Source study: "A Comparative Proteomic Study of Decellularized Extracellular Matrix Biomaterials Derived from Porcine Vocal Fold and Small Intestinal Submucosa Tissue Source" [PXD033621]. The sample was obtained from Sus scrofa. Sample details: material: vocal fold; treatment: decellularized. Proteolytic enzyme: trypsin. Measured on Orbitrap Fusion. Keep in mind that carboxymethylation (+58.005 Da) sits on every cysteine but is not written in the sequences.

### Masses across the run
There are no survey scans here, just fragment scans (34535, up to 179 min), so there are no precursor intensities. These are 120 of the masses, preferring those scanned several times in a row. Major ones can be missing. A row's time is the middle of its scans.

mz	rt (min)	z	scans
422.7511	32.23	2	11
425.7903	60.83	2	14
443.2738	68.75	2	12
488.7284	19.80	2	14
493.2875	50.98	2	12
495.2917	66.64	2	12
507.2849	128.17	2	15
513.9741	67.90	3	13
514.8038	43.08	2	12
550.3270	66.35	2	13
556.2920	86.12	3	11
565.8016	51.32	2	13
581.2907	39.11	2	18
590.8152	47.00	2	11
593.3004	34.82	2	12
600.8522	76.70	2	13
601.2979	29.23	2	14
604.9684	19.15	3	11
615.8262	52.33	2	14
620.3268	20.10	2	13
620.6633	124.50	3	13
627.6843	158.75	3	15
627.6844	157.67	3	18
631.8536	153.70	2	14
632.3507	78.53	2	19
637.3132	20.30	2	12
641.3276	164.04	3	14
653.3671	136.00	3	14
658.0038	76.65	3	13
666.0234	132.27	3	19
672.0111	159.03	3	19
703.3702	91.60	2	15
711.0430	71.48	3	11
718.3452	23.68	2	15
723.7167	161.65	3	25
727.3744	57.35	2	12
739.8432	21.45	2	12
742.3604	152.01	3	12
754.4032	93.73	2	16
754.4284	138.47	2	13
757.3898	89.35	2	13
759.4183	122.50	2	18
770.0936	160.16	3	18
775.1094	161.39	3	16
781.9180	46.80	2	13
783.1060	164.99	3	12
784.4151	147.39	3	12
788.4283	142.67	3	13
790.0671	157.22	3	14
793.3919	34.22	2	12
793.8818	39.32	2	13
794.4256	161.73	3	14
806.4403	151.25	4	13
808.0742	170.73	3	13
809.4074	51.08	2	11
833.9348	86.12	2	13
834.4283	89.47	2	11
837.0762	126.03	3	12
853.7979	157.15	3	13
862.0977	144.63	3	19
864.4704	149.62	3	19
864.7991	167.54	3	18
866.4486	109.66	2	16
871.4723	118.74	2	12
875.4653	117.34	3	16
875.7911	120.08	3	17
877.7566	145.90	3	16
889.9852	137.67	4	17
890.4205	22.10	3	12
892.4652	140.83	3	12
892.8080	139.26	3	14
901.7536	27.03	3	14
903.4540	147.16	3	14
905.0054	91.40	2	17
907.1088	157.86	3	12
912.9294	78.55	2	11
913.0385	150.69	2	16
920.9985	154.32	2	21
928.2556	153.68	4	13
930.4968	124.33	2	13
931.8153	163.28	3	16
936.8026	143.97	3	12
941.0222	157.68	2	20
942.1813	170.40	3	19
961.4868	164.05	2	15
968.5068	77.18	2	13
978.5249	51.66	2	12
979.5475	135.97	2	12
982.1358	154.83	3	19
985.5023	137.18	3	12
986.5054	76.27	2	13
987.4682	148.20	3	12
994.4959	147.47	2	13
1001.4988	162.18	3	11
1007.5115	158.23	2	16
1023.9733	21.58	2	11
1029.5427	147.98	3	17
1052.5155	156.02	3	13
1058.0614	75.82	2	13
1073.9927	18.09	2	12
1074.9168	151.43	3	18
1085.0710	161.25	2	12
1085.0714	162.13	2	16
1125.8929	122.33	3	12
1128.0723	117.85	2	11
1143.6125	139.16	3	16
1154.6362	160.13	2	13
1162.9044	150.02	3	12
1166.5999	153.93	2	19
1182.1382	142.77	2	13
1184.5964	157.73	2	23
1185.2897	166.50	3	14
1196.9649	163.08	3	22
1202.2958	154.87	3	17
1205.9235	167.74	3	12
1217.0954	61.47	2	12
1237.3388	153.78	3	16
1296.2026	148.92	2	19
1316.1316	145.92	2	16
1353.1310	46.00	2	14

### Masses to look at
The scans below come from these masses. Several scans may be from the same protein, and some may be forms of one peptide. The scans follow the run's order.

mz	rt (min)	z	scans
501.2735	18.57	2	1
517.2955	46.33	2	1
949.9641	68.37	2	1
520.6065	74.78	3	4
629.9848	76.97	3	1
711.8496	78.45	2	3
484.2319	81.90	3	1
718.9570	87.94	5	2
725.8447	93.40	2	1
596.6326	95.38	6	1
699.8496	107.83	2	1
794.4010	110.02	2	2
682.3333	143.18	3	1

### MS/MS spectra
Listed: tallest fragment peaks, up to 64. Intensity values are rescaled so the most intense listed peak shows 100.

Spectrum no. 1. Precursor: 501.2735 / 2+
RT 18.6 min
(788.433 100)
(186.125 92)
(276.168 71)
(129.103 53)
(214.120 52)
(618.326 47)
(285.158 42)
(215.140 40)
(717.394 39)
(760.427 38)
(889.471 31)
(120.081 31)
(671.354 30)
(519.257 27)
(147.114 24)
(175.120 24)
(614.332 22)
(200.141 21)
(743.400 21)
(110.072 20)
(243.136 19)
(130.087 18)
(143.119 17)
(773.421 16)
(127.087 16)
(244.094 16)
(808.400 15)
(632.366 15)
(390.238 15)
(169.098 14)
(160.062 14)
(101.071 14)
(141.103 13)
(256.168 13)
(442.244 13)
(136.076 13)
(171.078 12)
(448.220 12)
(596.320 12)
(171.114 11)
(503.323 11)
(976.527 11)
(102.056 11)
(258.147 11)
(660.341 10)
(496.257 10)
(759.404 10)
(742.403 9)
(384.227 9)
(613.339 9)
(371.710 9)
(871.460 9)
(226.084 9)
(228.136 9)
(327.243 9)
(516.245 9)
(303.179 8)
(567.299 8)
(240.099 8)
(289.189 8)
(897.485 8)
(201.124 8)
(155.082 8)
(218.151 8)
Assignment: NVAVVAGDTR (99%)
Interpreted peaks: 788.433: y8 | 186.125: a2 | 276.168: y2 | 214.120: b2 | 618.326: y6 | 285.158: b3 | 717.394: y7 | 519.257: y5 | 175.120: y1 | 244.094: internal AGD | 448.220: y4 | 384.227: b4 | 228.136: internal VAG

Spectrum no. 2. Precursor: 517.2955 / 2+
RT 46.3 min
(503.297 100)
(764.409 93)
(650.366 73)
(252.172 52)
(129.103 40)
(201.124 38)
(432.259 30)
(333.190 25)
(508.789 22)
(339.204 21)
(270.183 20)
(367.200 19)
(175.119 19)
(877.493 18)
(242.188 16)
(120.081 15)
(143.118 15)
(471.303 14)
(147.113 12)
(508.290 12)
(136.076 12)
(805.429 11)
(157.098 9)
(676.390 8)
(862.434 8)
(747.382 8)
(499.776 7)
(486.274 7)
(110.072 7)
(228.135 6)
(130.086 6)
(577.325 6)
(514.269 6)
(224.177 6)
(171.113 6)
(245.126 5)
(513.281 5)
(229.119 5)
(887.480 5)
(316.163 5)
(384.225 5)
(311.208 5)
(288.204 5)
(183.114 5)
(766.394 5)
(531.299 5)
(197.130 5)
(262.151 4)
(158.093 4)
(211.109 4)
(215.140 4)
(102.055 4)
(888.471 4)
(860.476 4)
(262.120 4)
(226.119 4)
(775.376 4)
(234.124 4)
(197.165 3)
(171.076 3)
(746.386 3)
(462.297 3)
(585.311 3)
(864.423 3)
Assignment: [Formyl]-KLNFAVASR (90%)
Interpreted peaks: 503.297: y5 | 764.409: y7 | 650.366: y6 | 252.172: b2-H2O | 129.103: a1 | 432.259: y4 | 333.190: y3 | 270.183: b2 | 367.200: b3-NH3 | 175.119: y1 | 877.493: y8 | 242.188: a2 | 120.081: imm(F) | 143.118: internal AV-CO | 508.290: precursor-H2O²⁺ | 157.098: b1 | 747.382: y7-NH3 | 486.274: y5-NH3 | 228.135: internal LN | 514.269: b4-NH3 | 171.113: internal AV | 245.126: y2-NH3 | 513.281: b4-H2O | 316.163: y3-NH3 | 384.225: b3 | 531.299: b4 | 262.151: y2 | 158.093: y1-NH3 | 262.120: internal NF | 234.124: internal NF-CO | 585.311: b5-NH3

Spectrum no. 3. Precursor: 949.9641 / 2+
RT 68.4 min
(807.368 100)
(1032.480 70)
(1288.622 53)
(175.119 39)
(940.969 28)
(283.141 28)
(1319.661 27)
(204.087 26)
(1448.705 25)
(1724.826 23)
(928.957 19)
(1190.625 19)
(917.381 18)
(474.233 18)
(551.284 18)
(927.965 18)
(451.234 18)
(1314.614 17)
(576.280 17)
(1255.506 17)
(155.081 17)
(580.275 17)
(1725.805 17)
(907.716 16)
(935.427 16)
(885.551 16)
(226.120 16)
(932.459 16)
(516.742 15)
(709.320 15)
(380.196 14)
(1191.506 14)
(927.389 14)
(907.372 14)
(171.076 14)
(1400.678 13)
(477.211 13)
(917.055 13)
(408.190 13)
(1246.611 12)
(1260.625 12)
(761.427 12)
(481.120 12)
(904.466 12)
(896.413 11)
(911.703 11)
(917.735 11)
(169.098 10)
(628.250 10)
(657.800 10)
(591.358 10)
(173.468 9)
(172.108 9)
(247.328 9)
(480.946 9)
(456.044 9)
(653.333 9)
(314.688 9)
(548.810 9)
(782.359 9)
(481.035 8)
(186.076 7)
Assignment: [Gln->pyro-Glu]-QAGPASVPLRTEEEFER (90%)
Interpreted peaks: 1288.622: y10-NH3 | 175.119: y1 | 940.969: precursor-H2O²⁺ | 1319.661: b13 | 1448.705: b14 | 1724.826: b16 | 1190.625: b12 | 451.234: y3 | 576.280: b7-H2O | 155.081: a2 | 580.275: y4 | 226.120: internal AGP | 709.320: y5 | 380.196: a5 | 477.211: b6-H2O | 408.190: b5 | 653.333: y10²⁺

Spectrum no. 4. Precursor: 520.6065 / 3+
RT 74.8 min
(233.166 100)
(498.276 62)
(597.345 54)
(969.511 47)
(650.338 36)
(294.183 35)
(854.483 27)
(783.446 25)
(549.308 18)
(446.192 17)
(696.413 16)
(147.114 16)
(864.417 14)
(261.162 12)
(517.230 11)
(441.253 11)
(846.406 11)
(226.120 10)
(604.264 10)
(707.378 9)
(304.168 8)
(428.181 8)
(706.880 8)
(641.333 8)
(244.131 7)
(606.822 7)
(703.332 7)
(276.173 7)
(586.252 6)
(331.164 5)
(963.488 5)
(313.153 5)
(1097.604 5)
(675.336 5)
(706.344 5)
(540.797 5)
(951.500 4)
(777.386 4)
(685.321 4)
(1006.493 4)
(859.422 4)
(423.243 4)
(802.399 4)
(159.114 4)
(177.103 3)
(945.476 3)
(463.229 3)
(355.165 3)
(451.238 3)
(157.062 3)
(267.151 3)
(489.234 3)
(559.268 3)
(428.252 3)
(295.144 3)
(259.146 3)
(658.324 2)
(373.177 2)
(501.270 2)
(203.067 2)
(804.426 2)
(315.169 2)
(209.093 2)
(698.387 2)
Assignment: FISDKDASVVGFFK (99%)
Interpreted peaks: 233.166: a2 | 498.276: y4 | 597.345: y5 | 969.511: y9 | 650.338: y12²⁺ | 294.183: y2 | 854.483: y8 | 783.446: y7 | 549.308: y10²⁺ | 446.192: internal SDKD | 696.413: y6 | 147.114: y1 | 864.417: b8 | 261.162: b2 | 441.253: y3 | 846.406: b8-H2O | 707.378: y13²⁺ 13C | 304.168: internal VGF | 706.880: y13²⁺ | 641.333: y12-H2O²⁺ | 244.131: internal DK | 606.822: y11²⁺ | 276.173: y2-H2O | 331.164: internal SDK | 963.488: b9 | 313.153: internal SDK-H2O | 1097.604: y10 | 706.344: b6 | 540.797: y10-NH3²⁺ | 951.500: y9-H2O | 777.386: b7 | 423.243: y3-H2O | 945.476: b9-H2O | 451.238: internal VGFF | 267.151: internal FF-CO | 295.144: internal FF | 373.177: internal DASV | 203.067: internal SD | 315.169: internal KDA

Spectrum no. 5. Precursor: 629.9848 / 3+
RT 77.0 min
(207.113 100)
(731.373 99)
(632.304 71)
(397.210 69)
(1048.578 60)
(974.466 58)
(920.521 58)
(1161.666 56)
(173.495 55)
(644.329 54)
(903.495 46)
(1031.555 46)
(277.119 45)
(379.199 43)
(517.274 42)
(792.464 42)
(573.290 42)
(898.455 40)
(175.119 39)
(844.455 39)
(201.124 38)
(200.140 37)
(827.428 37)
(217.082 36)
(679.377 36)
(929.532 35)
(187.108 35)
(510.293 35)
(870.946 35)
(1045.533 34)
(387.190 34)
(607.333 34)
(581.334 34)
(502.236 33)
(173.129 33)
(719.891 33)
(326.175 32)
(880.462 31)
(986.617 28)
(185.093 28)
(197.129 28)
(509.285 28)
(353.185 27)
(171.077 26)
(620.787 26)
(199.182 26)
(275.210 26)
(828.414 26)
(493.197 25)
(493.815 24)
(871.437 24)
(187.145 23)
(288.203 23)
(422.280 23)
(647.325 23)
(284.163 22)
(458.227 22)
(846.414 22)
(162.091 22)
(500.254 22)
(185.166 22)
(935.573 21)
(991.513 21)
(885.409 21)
Assignment: FSSEFELQQLEQFKK (99%)
Interpreted peaks: 207.113: a2 | 1048.578: y8 | 920.521: y7 | 1161.666: y9 | 903.495: y7-NH3 | 1031.555: y8-NH3 | 792.464: y6 | 827.428: y13²⁺ | 679.377: y5 | 870.946: y14²⁺ | 581.334: y9²⁺ | 275.210: y2 | 493.197: internal SEFE | 871.437: b14²⁺ | 422.280: y3

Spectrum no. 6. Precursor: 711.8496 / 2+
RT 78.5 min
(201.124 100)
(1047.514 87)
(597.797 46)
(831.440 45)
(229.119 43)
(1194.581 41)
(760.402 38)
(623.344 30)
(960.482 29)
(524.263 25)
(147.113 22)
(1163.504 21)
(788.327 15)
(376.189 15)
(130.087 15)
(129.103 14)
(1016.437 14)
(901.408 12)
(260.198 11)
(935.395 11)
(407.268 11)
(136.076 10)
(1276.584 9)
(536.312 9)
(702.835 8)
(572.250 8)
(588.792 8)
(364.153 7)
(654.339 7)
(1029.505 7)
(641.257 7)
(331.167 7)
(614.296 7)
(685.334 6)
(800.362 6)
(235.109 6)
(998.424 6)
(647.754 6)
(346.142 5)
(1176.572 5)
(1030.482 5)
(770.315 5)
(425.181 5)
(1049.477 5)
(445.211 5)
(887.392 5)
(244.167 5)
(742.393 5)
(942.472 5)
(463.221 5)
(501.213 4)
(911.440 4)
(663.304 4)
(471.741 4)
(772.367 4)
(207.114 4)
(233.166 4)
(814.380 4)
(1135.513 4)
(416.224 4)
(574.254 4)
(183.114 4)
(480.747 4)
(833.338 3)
Assignment: DLFSEAHSEFLK (99%)
Interpreted peaks: 201.124: a2 | 1047.514: y9 | 597.797: y10²⁺ | 831.440: y7 | 229.119: b2 | 1194.581: y10 | 760.402: y6 | 623.344: y5 | 960.482: y8 | 524.263: y9²⁺ | 147.113: y1 | 1163.504: b10 | 376.189: b3 | 130.087: y1-NH3 | 129.103: y1-H2O | 1016.437: b9 | 260.198: y2 | 407.268: y3 | 1276.584: b11 | 536.312: y4 | 588.792: y10-H2O²⁺ | 364.153: internal FSE | 654.339: y11²⁺ | 1029.505: y9-H2O | 800.362: b7 | 235.109: internal FS | 998.424: b9-H2O | 346.142: internal FSE-H2O | 1176.572: y10-H2O | 1030.482: y9-NH3 | 425.181: internal SEAH | 445.211: b4-H2O | 887.392: b8 | 742.393: y6-H2O | 942.472: y8-H2O | 463.221: b4 | 501.213: internal HSEF | 663.304: b6 | 471.741: y8-H2O²⁺ | 772.367: a7 | 207.114: internal FS-CO | 1135.513: a10 | 416.224: y7²⁺ | 574.254: b5-H2O | 480.747: y8²⁺

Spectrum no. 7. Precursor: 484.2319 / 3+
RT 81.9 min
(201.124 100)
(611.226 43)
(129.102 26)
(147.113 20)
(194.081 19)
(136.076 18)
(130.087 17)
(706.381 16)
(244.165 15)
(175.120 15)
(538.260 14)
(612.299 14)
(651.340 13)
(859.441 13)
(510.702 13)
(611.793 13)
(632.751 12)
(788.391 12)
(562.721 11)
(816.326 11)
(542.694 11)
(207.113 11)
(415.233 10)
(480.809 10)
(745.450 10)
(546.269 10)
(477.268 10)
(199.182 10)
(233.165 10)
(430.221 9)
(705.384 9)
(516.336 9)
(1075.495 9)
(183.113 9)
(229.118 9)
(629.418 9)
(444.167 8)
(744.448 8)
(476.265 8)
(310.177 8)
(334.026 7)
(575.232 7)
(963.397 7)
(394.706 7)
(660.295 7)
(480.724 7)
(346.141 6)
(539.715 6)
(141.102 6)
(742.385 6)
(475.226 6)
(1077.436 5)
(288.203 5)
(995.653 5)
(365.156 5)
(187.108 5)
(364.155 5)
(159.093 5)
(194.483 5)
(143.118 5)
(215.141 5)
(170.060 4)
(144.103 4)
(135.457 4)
Relative to scan 6, the neutral mass is about 27.99 Da heavier. Shared peaks include scan 6's b2 and y1. Shifted by that mass, divided by the ion's charge: scan 6's y5 to 651.340, y6 to 788.391, y7 to 859.441, y7²⁺ to 430.221, y9 to 1075.495.
Assignment: DLFSEAHS[Formyl]EFLK (85%) or none of these (15%)
Interpreted peaks: 201.124: a2 | 129.102: y1-H2O | 147.113: y1 | 130.087: y1-NH3 | 538.260: y9²⁺ | 612.299: y10²⁺ 13C | 651.340: y5 | 859.441: y7 | 611.793: y10²⁺ | 788.391: y6 | 430.221: y7²⁺ | 1075.495: y9 | 229.118: b2 | 394.706: y6²⁺ | 346.141: internal FSE-H2O | 364.155: internal FSE

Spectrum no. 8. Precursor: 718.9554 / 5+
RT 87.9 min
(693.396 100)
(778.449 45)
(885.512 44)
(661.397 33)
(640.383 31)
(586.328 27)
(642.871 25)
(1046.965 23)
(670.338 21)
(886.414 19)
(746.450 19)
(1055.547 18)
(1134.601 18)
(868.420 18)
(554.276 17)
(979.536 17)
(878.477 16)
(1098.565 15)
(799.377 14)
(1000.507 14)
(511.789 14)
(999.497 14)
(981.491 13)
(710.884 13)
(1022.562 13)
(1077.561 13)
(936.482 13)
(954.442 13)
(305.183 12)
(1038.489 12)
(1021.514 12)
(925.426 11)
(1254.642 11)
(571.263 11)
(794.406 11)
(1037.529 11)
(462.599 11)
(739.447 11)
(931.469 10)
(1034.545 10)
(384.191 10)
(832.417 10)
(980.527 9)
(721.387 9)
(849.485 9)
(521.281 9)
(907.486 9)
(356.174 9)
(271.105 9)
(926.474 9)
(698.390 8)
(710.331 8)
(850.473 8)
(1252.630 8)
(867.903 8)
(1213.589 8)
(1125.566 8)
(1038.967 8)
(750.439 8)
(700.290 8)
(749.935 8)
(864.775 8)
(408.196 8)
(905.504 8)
Assignment: FAHTNVESLVDKYDDDGEGITLFRPLHLM[Oxidation]NK (99%)
Interpreted peaks: 693.396: y11²⁺ | 778.449: y13²⁺ | 661.397: y11-CH4SO²⁺ | 586.328: y9²⁺ | 642.871: y10²⁺ | 1046.965: b19²⁺ | 670.338: b6 | 886.414: b8 | 746.450: y13-CH4SO²⁺ | 1098.565: b10 | 799.377: b7 | 1000.507: b9 13C | 999.497: b9 | 981.491: b9-H2O | 925.426: b16²⁺ | 571.263: b5 | 462.599: y11³⁺ | 931.469: y24³⁺ | 521.281: y4 | 356.174: b3 | 867.903: b15²⁺ | 1213.589: b11 | 1125.566: y19²⁺ | 750.439: y12²⁺ 13C | 749.935: y12²⁺ | 864.775: y22³⁺ | 408.196: y3

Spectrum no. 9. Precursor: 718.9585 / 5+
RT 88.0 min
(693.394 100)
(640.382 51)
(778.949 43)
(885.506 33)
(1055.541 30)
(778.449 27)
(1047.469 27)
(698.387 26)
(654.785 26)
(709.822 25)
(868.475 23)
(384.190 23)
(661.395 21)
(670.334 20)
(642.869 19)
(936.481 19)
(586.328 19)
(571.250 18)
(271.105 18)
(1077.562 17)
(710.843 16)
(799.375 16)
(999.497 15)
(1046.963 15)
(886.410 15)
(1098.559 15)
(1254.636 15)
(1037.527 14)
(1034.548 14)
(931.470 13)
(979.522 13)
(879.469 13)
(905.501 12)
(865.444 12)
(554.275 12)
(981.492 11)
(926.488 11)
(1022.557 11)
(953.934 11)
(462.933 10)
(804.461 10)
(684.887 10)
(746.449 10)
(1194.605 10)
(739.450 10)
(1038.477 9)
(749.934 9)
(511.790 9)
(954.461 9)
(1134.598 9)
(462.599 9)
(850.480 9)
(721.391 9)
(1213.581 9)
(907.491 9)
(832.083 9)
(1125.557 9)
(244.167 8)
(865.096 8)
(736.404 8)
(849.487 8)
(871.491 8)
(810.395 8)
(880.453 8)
The same precursor as scan 8 and at about the same time. The peaks in common include scan 8's y9²⁺, y10²⁺, y11²⁺, y11³⁺, y12²⁺, y13²⁺, y19²⁺ and y24³⁺.
Assignment: FAHTNVESLVDKYDDDGEGITLFRPLHLM[Oxidation]NK (99%)
Interpreted peaks: 693.394: y11²⁺ | 778.949: y13²⁺ 13C | 778.449: y13²⁺ | 1047.469: b19²⁺ 13C | 868.475: y7 | 661.395: y11-CH4SO²⁺ | 670.334: b6 | 642.869: y10²⁺ | 586.328: y9²⁺ | 799.375: b7 | 999.497: b9 | 1046.963: b19²⁺ | 886.410: b8 | 1098.559: b10 | 931.470: y24³⁺ | 981.492: b9-H2O | 953.934: b17²⁺ | 462.933: y11³⁺ 13C | 684.887: y11-NH3²⁺ | 746.449: y13-CH4SO²⁺ | 749.934: y12²⁺ | 462.599: y11³⁺ | 1213.581: b11 | 1125.557: y19²⁺ | 871.491: y15²⁺ | 810.395: b14²⁺

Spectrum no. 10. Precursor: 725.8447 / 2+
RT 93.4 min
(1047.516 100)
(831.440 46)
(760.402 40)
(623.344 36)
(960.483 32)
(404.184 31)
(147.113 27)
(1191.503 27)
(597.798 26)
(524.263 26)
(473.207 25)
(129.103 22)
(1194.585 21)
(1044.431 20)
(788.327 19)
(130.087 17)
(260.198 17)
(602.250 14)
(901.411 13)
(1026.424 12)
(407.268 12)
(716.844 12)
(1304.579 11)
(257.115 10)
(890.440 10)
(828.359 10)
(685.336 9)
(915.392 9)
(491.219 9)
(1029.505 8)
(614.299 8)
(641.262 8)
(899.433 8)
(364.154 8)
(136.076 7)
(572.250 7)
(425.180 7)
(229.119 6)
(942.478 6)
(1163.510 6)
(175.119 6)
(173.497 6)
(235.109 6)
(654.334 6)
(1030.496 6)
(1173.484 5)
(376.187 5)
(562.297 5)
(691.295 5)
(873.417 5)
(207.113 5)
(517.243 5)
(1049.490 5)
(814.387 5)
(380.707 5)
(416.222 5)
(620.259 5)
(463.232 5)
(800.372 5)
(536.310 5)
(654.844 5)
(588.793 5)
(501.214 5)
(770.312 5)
Relative to scan 6, the neutral mass is about 27.99 Da heavier. Recurring here: that scan's y7, y7²⁺, y8, y9, y9²⁺, y10, y10²⁺ and y11²⁺. Moved by the same mass: scan 6's b2 to 257.115, b3 to 404.184, b4 to 491.219, b6 to 691.295, b7 to 828.359.
Assignment: [Formyl]-DLFSEAHSEFLK (90%)
Interpreted peaks: 1047.516: y9 | 831.440: y7 | 760.402: y6 | 623.344: y5 | 960.483: y8 | 404.184: b3 | 147.113: y1 | 1191.503: b10 | 597.798: y10²⁺ | 524.263: y9²⁺ | 473.207: b4-H2O | 129.103: y1-H2O | 1194.585: y10 | 1044.431: b9 | 130.087: y1-NH3 | 260.198: y2 | 602.250: b5-H2O | 1026.424: b9-H2O | 407.268: y3 | 716.844: precursor-H2O²⁺ | 1304.579: b11 | 257.115: b2 | 828.359: b7 | 915.392: b8 | 491.219: b4 | 1029.505: y9-H2O | 364.154: internal FSE | 425.180: internal SEAH | 229.119: a2 | 942.478: y8-H2O | 1163.510: a10 | 235.109: internal FS | 654.334: y11²⁺ | 1030.496: y9-NH3 | 1173.484: b10-H2O | 376.187: a3 | 691.295: b6 | 207.113: internal FS-CO | 380.707: y6²⁺ | 416.222: y7²⁺ | 620.259: b5 | 536.310: y4 | 588.793: y10-H2O²⁺ | 501.214: internal HSEF

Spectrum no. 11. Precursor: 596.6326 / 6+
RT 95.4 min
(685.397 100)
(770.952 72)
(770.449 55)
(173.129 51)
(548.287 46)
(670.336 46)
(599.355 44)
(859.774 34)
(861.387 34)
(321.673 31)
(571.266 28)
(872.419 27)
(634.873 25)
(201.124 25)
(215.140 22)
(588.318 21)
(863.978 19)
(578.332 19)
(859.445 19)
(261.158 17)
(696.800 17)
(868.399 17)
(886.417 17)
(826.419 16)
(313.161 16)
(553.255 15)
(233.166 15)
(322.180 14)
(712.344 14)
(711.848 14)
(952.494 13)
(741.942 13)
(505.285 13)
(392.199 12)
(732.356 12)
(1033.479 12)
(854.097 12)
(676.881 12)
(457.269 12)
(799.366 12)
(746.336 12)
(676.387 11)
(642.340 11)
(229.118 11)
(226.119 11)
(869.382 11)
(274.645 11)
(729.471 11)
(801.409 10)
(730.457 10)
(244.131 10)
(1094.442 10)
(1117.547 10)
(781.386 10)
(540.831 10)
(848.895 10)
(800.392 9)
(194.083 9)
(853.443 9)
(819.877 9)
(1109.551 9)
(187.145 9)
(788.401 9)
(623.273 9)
Relative to scan 8, this peptide measures about 15.99 Da lighter. Recurring here: scan 8's b5, b6, b7 and b8. Moved by the same mass, divided by the ion's charge: that scan's y3 to 392.199, y4 to 505.285, y9²⁺ to 578.332, y10²⁺ to 634.873, y11²⁺ to 685.397.
Assignment: FAHTNVESLVDKYDDDGEGITLFRPLHLMNK (99%)
Interpreted peaks: 685.397: y11²⁺ | 770.952: y13²⁺ 13C | 770.449: y13²⁺ | 173.129: internal SL-CO | 670.336: b6 | 859.774: y22³⁺ 13C | 321.673: y5²⁺ | 571.266: b5 | 634.873: y10²⁺ | 201.124: internal SL | 215.140: internal IT | 578.332: y9²⁺ | 859.445: y22³⁺ | 261.158: y2 | 868.399: b8-H2O | 886.417: b8 | 826.419: y21³⁺ | 313.161: y5-NH3²⁺ | 553.255: b5-H2O | 741.942: y12²⁺ | 505.285: y4 | 392.199: y3 | 676.881: y11-NH3²⁺ | 457.269: y11³⁺ | 799.366: b7 | 676.387: y11-H2O²⁺ | 642.340: y5 | 229.118: b4²⁺ | 869.382: b8-NH3 | 244.131: y2-NH3 | 1117.547: y19²⁺ | 187.145: internal IT-CO

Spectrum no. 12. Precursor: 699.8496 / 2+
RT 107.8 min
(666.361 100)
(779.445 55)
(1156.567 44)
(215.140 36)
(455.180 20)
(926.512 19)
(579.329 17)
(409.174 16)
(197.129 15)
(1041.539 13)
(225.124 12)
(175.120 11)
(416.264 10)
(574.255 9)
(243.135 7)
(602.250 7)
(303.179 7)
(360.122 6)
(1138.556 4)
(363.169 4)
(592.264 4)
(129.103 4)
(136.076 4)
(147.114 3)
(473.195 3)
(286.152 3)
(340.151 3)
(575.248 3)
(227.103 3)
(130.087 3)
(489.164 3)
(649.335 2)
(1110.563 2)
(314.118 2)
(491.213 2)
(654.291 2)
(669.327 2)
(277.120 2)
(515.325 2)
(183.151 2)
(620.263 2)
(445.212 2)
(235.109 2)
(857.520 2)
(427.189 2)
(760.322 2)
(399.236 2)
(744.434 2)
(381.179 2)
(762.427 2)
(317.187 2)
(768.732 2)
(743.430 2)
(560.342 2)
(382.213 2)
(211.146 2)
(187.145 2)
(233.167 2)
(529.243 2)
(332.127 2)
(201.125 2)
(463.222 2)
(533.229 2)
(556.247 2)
Assignment: ELS[Formyl]DFISYLQR (90%)
Interpreted peaks: 666.361: y5 | 779.445: y6 | 1156.567: y9 | 215.140: a2 | 455.180: b4-H2O | 926.512: y7 | 579.329: y4 | 1041.539: y8 | 225.124: b2-H2O | 175.120: y1 | 416.264: y3 | 243.135: b2 | 602.250: b5-H2O | 303.179: y2 | 1138.556: y9-H2O | 592.264: a5 | 136.076: imm(Y) | 473.195: b4 | 286.152: y2-NH3 | 340.151: b3-H2O | 649.335: y5-NH3 | 491.213: internal LS[Formyl]DF | 620.263: b5 | 399.236: y3-NH3 | 201.125: internal IS | 463.222: internal DFIS

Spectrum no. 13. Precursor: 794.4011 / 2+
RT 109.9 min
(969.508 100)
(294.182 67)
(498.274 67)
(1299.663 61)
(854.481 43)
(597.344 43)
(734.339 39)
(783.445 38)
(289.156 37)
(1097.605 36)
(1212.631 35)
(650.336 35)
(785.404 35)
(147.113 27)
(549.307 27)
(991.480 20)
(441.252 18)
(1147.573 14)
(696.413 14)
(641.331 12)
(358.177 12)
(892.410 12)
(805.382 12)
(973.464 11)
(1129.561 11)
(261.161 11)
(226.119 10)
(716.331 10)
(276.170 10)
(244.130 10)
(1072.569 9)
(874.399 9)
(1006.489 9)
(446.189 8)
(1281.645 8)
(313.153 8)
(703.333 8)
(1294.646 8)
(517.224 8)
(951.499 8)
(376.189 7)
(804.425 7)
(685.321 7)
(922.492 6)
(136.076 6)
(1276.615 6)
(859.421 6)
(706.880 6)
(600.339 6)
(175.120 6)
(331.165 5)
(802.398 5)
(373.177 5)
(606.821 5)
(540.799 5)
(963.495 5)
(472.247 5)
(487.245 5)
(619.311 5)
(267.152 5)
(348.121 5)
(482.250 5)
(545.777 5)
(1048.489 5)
Against scan 4, this peptide measures about 27.99 Da heavier. Recurring here: scan 4's y7, y8, y9, y10, y10²⁺, y11²⁺, y12²⁺ and y13²⁺. Shifted by that mass: scan 4's b2 to 289.156, b6 to 734.339, b7 to 805.382, b8 to 892.410, b9 to 991.480.
Assignment: [Formyl]-FISDKDASVVGFFK (80%) or none of these (20%)
Interpreted peaks: 969.508: y9 | 294.182: y2 | 498.274: y4 | 1299.663: y12 | 854.481: y8 | 597.344: y5 | 734.339: b6 | 783.445: y7 | 289.156: b2 | 1097.605: y10 | 1212.631: y11 | 650.336: y12²⁺ | 785.404: precursor-H2O²⁺ | 147.113: y1 | 549.307: y10²⁺ | 991.480: b9 | 441.252: y3 | 1147.573: b11 | 696.413: y6 | 641.331: y12-H2O²⁺ | 358.177: b3-H2O | 892.410: b8 | 805.382: b7 | 973.464: b9-H2O | 1129.561: b11-H2O | 261.161: a2 | 716.331: b6-H2O | 276.170: y2-H2O | 244.130: internal DK | 874.399: b8-H2O | 446.189: internal SDKD | 1281.645: y12-H2O | 313.153: internal SDK-H2O | 1294.646: b12 | 951.499: y9-H2O | 376.189: b3 | 706.880: y13²⁺ | 331.165: internal SDK | 373.177: internal DASV | 606.821: y11²⁺ | 619.311: b5 | 545.777: b10²⁺

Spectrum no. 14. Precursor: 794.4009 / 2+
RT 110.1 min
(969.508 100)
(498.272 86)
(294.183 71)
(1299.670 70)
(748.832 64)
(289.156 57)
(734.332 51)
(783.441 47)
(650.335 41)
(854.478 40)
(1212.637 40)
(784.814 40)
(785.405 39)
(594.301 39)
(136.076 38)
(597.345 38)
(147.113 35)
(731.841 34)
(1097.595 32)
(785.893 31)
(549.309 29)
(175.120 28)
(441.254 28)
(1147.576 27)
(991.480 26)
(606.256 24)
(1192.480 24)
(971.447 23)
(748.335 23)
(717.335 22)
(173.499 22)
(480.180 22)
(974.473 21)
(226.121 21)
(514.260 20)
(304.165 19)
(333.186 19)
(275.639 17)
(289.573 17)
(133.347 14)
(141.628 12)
Against scan 4, the neutral mass is about 27.99 Da heavier. Shared peaks include scan 4's y4, y5, y7, y8, y9, y10, y10²⁺ and y12²⁺. Shifted by that mass: that scan's b2 to 289.156, b6 to 734.332, b9 to 991.480.
Assignment: [Formyl]-FISDKDASVVGFFK (80%) or none of these (20%)
Interpreted peaks: 969.508: y9 | 498.272: y4 | 294.183: y2 | 1299.670: y12 | 289.156: b2 | 734.332: b6 | 783.441: y7 | 650.335: y12²⁺ | 854.478: y8 | 1212.637: y11 | 785.405: precursor-H2O²⁺ | 597.345: y5 | 147.113: y1 | 1097.595: y10 | 785.893: precursor-NH3²⁺ | 549.309: y10²⁺ | 441.254: y3 | 1147.576: b11 | 991.480: b9 | 304.165: internal VGF

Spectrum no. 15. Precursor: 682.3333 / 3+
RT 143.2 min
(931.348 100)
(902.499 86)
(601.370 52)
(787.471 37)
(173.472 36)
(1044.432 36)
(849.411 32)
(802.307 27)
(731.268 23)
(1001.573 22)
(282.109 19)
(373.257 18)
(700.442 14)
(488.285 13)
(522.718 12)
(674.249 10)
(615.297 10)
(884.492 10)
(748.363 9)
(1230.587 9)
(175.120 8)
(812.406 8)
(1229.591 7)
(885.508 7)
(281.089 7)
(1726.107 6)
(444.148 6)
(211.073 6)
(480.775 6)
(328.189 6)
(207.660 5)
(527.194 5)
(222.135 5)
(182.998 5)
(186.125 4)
Assignment: GWPFWMGSPPDSVLAELR (90%)
Interpreted peaks: 902.499: y8 | 601.370: y5 | 787.471: y7 | 700.442: y6 | 488.285: y4 | 884.492: y8-H2O | 175.120: y1

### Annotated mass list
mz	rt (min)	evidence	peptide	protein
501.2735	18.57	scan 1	NVAVVAGDTR	ECM1
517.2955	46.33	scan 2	[Formyl]-KLNFAVASR	grp-58
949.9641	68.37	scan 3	[Gln->pyro-Glu]-QAGPASVPLRTEEEFER	a variant or close relative of grp-58
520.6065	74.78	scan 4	FISDKDASVVGFFK	grp-58
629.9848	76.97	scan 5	FSSEFELQQLEQFKK	ANPEP
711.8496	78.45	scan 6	DLFSEAHSEFLK	grp-58
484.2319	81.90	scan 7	DLFSEAHS[Formyl]EFLK	grp-58
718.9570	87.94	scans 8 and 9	FAHTNVESLVDKYDDDGEGITLFRPLHLM[Oxidation]NK	grp-58
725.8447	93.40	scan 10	[Formyl]-DLFSEAHSEFLK	grp-58
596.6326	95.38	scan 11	FAHTNVESLVDKYDDDGEGITLFRPLHLMNK	grp-58
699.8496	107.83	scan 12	ELS[Formyl]DFISYLQR	grp-58
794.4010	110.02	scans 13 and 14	[Formyl]-FISDKDASVVGFFK (uncertain)	grp-58, if the peptide is right
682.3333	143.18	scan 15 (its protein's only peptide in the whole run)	GWPFWMGSPPDSVLAELR	RUSC2 (rests on one peptide)

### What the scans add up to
- Scans 2, 3, 4, 6, 7, 8, 9, 10, 11 and 12: 6 peptides of Protein disulfide-isomerase (grp-58, E1CAJ5) or of its close relatives. Scans 13 and 14 may belong here too.